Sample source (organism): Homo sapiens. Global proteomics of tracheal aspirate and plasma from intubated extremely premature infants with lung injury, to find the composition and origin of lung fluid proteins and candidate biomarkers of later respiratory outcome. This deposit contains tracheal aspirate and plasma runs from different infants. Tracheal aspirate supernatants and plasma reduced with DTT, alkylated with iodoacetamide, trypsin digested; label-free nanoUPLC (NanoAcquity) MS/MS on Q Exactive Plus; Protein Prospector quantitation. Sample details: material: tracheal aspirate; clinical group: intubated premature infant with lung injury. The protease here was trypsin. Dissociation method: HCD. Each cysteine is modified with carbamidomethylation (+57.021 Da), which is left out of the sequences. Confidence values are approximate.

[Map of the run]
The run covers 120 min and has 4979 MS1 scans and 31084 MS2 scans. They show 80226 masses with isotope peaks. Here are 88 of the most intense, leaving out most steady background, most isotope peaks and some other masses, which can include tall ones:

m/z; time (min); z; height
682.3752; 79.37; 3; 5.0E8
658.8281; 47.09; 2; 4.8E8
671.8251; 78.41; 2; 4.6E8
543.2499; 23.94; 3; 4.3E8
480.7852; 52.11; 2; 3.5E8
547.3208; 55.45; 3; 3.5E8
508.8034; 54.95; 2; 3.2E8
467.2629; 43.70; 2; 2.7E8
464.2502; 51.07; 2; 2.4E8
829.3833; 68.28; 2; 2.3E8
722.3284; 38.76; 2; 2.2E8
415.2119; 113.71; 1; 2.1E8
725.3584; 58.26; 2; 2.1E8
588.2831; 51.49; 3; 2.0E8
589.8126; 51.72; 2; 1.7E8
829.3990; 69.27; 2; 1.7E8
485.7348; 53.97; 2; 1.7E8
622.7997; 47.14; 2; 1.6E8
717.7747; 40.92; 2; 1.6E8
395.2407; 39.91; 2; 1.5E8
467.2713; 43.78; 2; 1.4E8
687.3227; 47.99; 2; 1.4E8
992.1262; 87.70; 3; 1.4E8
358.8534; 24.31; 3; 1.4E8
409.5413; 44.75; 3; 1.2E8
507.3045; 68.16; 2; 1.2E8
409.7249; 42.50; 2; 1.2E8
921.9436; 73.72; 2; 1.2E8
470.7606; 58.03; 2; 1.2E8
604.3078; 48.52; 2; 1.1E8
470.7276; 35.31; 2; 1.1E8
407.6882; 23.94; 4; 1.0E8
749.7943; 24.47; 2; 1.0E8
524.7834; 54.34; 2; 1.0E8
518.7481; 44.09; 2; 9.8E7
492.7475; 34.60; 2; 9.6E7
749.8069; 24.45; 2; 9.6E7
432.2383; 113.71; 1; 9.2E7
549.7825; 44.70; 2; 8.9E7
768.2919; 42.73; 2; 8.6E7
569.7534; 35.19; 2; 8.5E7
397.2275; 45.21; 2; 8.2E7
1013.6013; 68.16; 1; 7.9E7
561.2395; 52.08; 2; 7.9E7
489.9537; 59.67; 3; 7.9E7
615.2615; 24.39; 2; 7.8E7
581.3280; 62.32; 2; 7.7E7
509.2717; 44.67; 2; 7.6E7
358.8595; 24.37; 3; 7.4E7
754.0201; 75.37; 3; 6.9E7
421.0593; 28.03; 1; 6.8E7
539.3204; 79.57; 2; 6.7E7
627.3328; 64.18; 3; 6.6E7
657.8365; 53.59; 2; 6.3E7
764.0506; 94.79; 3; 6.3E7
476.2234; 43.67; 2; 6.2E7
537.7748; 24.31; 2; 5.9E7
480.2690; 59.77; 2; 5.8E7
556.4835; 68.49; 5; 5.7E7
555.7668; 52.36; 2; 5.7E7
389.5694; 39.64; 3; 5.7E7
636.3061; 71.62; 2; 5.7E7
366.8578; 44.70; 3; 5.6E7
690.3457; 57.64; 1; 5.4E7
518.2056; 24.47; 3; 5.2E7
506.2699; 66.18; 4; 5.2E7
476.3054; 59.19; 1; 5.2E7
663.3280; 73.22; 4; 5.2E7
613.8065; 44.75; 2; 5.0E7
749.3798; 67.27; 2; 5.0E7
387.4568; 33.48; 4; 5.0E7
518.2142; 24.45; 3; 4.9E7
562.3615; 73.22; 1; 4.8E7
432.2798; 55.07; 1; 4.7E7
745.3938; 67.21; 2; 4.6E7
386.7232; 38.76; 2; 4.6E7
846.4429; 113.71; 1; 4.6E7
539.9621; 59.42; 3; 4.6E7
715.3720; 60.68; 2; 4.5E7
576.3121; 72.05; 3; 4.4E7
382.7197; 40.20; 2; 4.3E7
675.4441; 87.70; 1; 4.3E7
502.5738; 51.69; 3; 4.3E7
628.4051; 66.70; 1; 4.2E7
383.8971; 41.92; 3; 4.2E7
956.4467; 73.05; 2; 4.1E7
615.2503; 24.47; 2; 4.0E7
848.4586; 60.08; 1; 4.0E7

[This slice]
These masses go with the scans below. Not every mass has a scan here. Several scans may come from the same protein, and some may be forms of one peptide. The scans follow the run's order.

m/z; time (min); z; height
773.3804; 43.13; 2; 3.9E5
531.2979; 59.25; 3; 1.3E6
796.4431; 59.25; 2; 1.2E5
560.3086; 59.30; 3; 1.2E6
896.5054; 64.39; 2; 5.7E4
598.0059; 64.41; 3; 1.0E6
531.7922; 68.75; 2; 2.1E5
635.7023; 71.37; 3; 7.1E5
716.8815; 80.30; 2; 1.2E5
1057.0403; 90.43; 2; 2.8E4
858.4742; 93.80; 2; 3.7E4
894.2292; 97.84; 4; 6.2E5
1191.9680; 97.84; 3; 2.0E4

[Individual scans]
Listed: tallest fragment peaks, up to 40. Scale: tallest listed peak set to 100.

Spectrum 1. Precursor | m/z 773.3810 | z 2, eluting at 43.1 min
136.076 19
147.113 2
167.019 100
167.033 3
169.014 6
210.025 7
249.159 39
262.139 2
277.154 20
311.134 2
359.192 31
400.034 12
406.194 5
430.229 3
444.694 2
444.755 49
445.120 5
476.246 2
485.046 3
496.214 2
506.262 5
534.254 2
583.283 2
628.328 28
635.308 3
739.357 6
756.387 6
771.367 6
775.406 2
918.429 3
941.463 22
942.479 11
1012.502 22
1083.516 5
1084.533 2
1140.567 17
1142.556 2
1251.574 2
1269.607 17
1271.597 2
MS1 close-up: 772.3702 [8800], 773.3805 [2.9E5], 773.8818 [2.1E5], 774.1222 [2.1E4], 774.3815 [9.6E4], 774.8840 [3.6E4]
Peptide matches: {"YLEGAAGQQPTAPDK": 0.99}
Assignments: y1 +K at 147.11; y2 +D at 262.14; y3 +P at 359.19; y4 +A at 430.23; y6 +PT at 628.33; y7 +Q at 756.39; y9 +GQ at 941.46; y10 +A at 1012.50; y12 +GA at 1140.57; y13 +E at 1269.61; y13(2+) at 635.31; b2 +YL at 277.15; b3 +E at 406.19; b5 +GA at 534.25; b9 at 918.43; y7-NH3 at 739.36; a2 at 249.16; a5 at 506.26; imm(Y) at 136.08

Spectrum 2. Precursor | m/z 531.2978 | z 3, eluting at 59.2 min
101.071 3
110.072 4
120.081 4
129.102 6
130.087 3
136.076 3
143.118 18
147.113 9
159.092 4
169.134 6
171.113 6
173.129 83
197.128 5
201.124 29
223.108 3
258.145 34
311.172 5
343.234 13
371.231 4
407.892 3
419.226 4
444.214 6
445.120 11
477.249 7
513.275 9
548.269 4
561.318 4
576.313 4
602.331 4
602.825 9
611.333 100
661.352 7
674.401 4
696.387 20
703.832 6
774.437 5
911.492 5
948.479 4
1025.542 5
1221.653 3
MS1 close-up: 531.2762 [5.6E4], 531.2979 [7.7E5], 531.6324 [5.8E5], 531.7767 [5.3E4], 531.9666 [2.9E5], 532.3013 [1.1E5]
Peptide matches: {"SLGIPVNHLIEGSQK": 0.99}
Assignments: y1 +K at 147.11; y4 +GSQ at 419.23; y5 +E at 548.27; y6 +I at 661.35; y7 +L at 774.44; y8 +H at 911.49; y9 +N at 1025.54; y9(2+) at 513.28; y11 +PV at 1221.65; y11(2+) at 611.33; y13(2+) +GI at 696.39; b2 +SL at 201.12; b3 +G at 258.15; b4 +I at 371.23; y1-H2O at 129.10; y1-NH3 at 130.09; y11-H2O(2+) at 602.33; y11-NH3(2+) at 602.83; a2 at 173.13; a4 at 343.23; int(LG-CO) at 143.12; int(PV-CO) at 169.13; int(LG) at 171.11; int(PV) at 197.13; int(PVN) at 311.17; int(PVNHL) at 561.32; int(PVNHLI) at 674.40; imm(Q) at 101.07; imm(H) at 110.07

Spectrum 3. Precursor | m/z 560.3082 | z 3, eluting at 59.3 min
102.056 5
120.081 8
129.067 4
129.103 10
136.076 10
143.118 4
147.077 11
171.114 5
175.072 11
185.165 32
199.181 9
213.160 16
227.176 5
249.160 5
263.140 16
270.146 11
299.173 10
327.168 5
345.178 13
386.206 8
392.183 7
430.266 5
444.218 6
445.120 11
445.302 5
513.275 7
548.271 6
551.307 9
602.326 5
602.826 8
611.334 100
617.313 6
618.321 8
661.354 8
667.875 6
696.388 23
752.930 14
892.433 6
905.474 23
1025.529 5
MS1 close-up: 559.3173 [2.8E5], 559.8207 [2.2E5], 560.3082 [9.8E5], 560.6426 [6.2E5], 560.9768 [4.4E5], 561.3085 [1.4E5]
Relative to scan 2, this peptide measures about 87.03 Da heavier. The peaks in common include that scan's y5, y6, y9(2+), y11(2+) and y13(2+). Shifted by that mass: scan 2's b3 to 345.18 (b4 here).
Peptide matches: {"SSLGIPVNHLIEGSQK": 0.99}
Assignments: y5 at 548.27; y6 +I at 661.35; y9(2+) +NHL at 513.28; y11(2+) +PV at 611.33; y12(2+) +I at 667.88; y13(2+) +G at 696.39; y14(2+) +L at 752.93; b2 +SS at 175.07; b4 +LG at 345.18; y1-H2O at 129.10; y11-H2O(2+) at 602.33; y11-NH3(2+) at 602.83; b3-H2O at 270.15; b4-H2O at 327.17; a2 at 147.08; int(LG-CO) at 143.12; int(LG) at 171.11; int(LI-CO) at 199.18; int(LI) at 227.18; imm(E) at 102.06

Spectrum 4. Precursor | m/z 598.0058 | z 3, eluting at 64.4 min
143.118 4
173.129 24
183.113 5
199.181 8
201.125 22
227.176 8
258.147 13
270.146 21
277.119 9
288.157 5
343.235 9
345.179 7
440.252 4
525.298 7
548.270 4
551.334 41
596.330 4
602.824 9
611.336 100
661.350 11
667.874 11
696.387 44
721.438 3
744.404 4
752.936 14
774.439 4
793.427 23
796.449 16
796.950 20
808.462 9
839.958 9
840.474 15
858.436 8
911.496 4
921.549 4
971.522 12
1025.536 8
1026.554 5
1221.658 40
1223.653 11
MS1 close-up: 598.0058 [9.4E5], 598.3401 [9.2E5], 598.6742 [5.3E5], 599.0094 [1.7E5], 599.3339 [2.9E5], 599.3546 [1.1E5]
Compared with scan 3, the neutral mass is about 113.09 Da heavier. Shared peaks include that scan's y5, y6, y11(2+), y12(2+), y13(2+) and y14(2+). Shifted by that mass: that scan's b2 to 288.16 (b3 here).
Peptide matches: {"LSSLGIPVNHLIEGSQK": 0.99}
Assignments: y5 at 548.27; y6 +I at 661.35; y7 +L at 774.44; y8 +H at 911.50; y9 +N at 1025.54; y11 +PV at 1221.66; y11(2+) at 611.34; y12(2+) +I at 667.87; y13(2+) +G at 696.39; y14(2+) +L at 752.94; y15(2+) +S at 796.45; y16(2+) +S at 839.96; b2 +LS at 201.13; b3 +S at 288.16; y2-NH3 at 258.15; y3-NH3 at 345.18; y11-NH3(2+) at 602.82; y14-NH3(2+) at 744.40; b2-H2O at 183.11; b3-H2O at 270.15; b5-H2O at 440.25; a2 at 173.13; int(LI-CO) at 199.18; int(LI) at 227.18; y15(2+) iso1 at 796.95

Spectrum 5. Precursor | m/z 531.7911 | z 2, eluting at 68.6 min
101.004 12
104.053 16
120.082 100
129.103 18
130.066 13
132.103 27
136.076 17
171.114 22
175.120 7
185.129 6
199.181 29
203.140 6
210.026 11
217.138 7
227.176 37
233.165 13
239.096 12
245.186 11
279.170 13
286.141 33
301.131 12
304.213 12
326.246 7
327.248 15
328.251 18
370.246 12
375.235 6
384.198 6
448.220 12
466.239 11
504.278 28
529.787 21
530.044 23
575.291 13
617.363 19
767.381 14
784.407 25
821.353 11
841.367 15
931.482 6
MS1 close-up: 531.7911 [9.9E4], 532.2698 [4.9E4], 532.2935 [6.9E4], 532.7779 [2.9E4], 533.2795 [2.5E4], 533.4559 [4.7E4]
Peptide matches: unassigned

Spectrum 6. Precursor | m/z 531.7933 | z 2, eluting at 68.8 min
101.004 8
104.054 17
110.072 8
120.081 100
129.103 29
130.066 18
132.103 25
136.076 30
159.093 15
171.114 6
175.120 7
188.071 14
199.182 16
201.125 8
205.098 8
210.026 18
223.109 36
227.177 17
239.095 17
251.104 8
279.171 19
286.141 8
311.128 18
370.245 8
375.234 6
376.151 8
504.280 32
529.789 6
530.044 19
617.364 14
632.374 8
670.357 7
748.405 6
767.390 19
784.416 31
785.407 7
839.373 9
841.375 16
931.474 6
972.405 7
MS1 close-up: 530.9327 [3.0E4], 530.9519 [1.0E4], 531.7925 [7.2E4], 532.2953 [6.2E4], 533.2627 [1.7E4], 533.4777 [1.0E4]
Peptide matches: {"KLQNWNFL": 0.95}
Assignments: y1 +L at 132.10; y2 +F at 279.17; b3 +KLQ at 370.25; b5 +NW at 670.36; b6 +N at 784.42; b7 +F at 931.47; b6-NH3 at 767.39; imm(F) at 120.08; imm(W) at 159.09

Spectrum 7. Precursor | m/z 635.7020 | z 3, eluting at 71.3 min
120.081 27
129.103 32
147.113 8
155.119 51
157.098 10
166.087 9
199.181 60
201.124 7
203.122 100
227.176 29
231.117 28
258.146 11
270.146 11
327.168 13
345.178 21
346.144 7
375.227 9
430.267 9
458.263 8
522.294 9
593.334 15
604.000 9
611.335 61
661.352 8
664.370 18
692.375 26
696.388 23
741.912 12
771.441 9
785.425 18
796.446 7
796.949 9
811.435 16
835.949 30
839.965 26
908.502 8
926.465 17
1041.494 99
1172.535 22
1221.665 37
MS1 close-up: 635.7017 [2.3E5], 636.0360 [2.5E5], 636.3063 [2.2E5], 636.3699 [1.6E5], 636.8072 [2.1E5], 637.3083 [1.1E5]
Against scan 4, the neutral mass is about 113.09 Da heavier. Recurring here: that scan's y6, y11, y11(2+), y13(2+), y15(2+) and y16(2+).
Peptide matches: {"LLSSLGIPVNHLIEGSQK": 0.90}
Assignments: y1 +K at 147.11; y6 at 661.35; y11 at 1221.67; y11(2+) at 611.34; y13(2+) +GI at 696.39; y15(2+) +SL at 796.45; y16(2+) +S at 839.97; b2 +LL at 227.18; y1-H2O at 129.10; y2-NH3 at 258.15; y3-NH3 at 345.18; a2 at 199.18; y15(2+) iso1 at 796.95

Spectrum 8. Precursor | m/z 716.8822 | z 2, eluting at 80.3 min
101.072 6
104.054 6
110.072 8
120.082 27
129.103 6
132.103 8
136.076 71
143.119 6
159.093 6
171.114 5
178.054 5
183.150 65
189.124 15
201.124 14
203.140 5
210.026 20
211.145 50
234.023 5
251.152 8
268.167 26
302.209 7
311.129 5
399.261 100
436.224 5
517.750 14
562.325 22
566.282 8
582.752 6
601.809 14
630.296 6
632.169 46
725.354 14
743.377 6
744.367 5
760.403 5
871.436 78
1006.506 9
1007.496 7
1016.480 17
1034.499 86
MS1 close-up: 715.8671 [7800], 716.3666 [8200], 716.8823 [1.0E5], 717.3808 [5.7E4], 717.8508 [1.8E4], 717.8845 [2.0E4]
Peptide matches: {"HLYDTLQYPIGL": 0.99}
Assignments: y1 +L at 132.10; y2 +G at 189.12; y3 +I at 302.21; y4 +P at 399.26; y5 +Y at 562.33; b2 +HL at 251.15; b5 +YDT at 630.30; b6 +L at 743.38; b7 +Q at 871.44; b7(2+) at 436.22; b8 +Y at 1034.50; b8(2+) at 517.75; b9(2+) +P at 566.28; y2-H2O at 171.11; b6-H2O at 725.35; b8-H2O at 1016.48; a8 at 1006.51; int(PI-CO) at 183.15; int(PI) at 211.15; int(PIG) at 268.17; imm(Q) at 101.07; imm(H) at 110.07; imm(Y) at 136.08

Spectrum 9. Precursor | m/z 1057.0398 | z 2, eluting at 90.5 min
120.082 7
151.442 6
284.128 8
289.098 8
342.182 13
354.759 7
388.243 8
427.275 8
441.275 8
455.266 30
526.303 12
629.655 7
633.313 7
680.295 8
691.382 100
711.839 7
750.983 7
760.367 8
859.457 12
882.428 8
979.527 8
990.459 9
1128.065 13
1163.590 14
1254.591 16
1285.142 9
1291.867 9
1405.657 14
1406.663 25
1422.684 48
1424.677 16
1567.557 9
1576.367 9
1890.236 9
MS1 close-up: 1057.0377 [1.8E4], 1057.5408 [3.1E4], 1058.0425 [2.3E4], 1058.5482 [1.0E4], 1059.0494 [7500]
Peptide matches: {"QCPLYHPSSALPAPPFIAF": 0.85}
Assignments: y6 at 691.38; y8 +PA at 859.46; b2 +QC at 289.10; b11 at 1254.59; b13 +PA at 1422.68; b13(2+) at 711.84; b14(2+) +P at 760.37; b16(2+) +PF at 882.43; b13-NH3 at 1405.66; int(PPF) at 342.18; int(PPFI) at 455.27; int(PPFIA) at 526.30; imm(F) at 120.08

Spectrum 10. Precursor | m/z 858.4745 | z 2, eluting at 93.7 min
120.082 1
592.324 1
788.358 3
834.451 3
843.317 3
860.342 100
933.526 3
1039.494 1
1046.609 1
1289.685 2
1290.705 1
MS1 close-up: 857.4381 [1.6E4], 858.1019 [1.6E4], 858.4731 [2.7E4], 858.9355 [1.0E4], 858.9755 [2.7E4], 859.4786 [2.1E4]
Peptide matches: {"ELALNELVTLTCLAR": 0.90}
Assignments: y7 at 834.45; y8 +V at 933.53; y9 +L at 1046.61; y11 +NE at 1289.69

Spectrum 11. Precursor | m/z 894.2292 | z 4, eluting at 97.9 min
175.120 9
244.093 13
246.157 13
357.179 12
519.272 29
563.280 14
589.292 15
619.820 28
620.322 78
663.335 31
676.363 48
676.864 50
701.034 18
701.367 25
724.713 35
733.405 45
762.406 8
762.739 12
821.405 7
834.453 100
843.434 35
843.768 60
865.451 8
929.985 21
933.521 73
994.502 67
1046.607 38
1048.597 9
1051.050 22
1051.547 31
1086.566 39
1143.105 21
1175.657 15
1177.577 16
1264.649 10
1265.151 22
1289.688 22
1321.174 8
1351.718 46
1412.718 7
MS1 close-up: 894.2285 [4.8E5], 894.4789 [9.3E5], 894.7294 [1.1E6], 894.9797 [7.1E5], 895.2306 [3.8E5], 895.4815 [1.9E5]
Compared with scan 10, this peptide measures about 1857.95 Da heavier. Recurring here: that scan's y7, y8, y9 and y11.
Peptide matches: {"SGNTFRPEVHLLPPPSEELALNELVTLTCLAR": 0.99}
Assignments: y1 +R at 175.12; y2 +A at 246.16; y4 +CL at 519.27; y5 +T at 620.32; y6 +L at 733.41; y7 +T at 834.45; y8 +V at 933.52; y9 +L at 1046.61; y10 +E at 1175.66; y11 +N at 1289.69; b10(2+) at 563.28; b11(2+) +L at 619.82; b12 +L at 1351.72; b12(2+) at 676.36; b16(2+) at 865.45; b17(2+) +E at 929.99; b18(2+) +E at 994.50; b18(3+) at 663.34; b19(2+) +L at 1051.05; b19(3+) at 701.03; b20(2+) +A at 1086.57; b20(3+) at 724.71; b21(2+) +L at 1143.11; b21(3+) at 762.41; b23(2+) +NE at 1264.65; b23(3+) at 843.43; int(NE) at 244.09; int(LNE) at 357.18; b12(2+) iso1 at 676.86; b19(3+) iso1 at 701.37; b21(3+) iso1 at 762.74; b23(3+) iso1 at 843.77; b19(2+) iso1 at 1051.55; b23(2+) iso1 at 1265.15

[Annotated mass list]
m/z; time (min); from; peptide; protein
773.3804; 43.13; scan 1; YLEGAAGQQPTAPDK; SLC34A2
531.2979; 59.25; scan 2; SLGIPVNHLIEGSQK; SCGB3A1
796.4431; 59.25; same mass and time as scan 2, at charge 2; SLGIPVNHLIEGSQK; SCGB3A1
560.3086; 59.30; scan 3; SSLGIPVNHLIEGSQK; SCGB3A1
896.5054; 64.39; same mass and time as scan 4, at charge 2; LSSLGIPVNHLIEGSQK; SCGB3A1
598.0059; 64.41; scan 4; LSSLGIPVNHLIEGSQK; SCGB3A1
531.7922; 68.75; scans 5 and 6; KLQNWNFL; SLC34A2
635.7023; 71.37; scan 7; LLSSLGIPVNHLIEGSQK; SCGB3A1
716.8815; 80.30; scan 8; HLYDTLQYPIGL; SIAE
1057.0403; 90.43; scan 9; QCPLYHPSSALPAPPFIAF; SIAE
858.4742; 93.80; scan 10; ELALNELVTLTCLAR; IGHA1 (or a close relative)
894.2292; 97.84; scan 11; SGNTFRPEVHLLPPPSEELALNELVTLTCLAR; IGHA1 (or a close relative)
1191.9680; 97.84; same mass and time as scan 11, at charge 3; SGNTFRPEVHLLPPPSEELALNELVTLTCLAR; IGHA1 (or a close relative)

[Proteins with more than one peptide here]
- Scans 1 and 6: 2 peptides of Sodium-dependent phosphate transport protein 2B (SLC34A2, O95436). These scans cover residues 17-31 and 586-593 of its 690 residues.
- Scans 2, 3, 4 and 7: 4 peptides of Secretoglobin family 3A member 1 (SCGB3A1, Q96QR1). These scans cover residues 60-77 of its 104 residues.
- Scans 8 and 9: 2 peptides of Sialate O-acetylesterase (SIAE, Q9HAT2). These scans cover residues 202-213 and 491-509 of its 523 residues.
- Scans 10 and 11: 2 peptides of Immunoglobulin heavy constant alpha 1 (IGHA1, P01876). These scans cover residues 222-253 of its 398 residues. Each could also come from a close relative.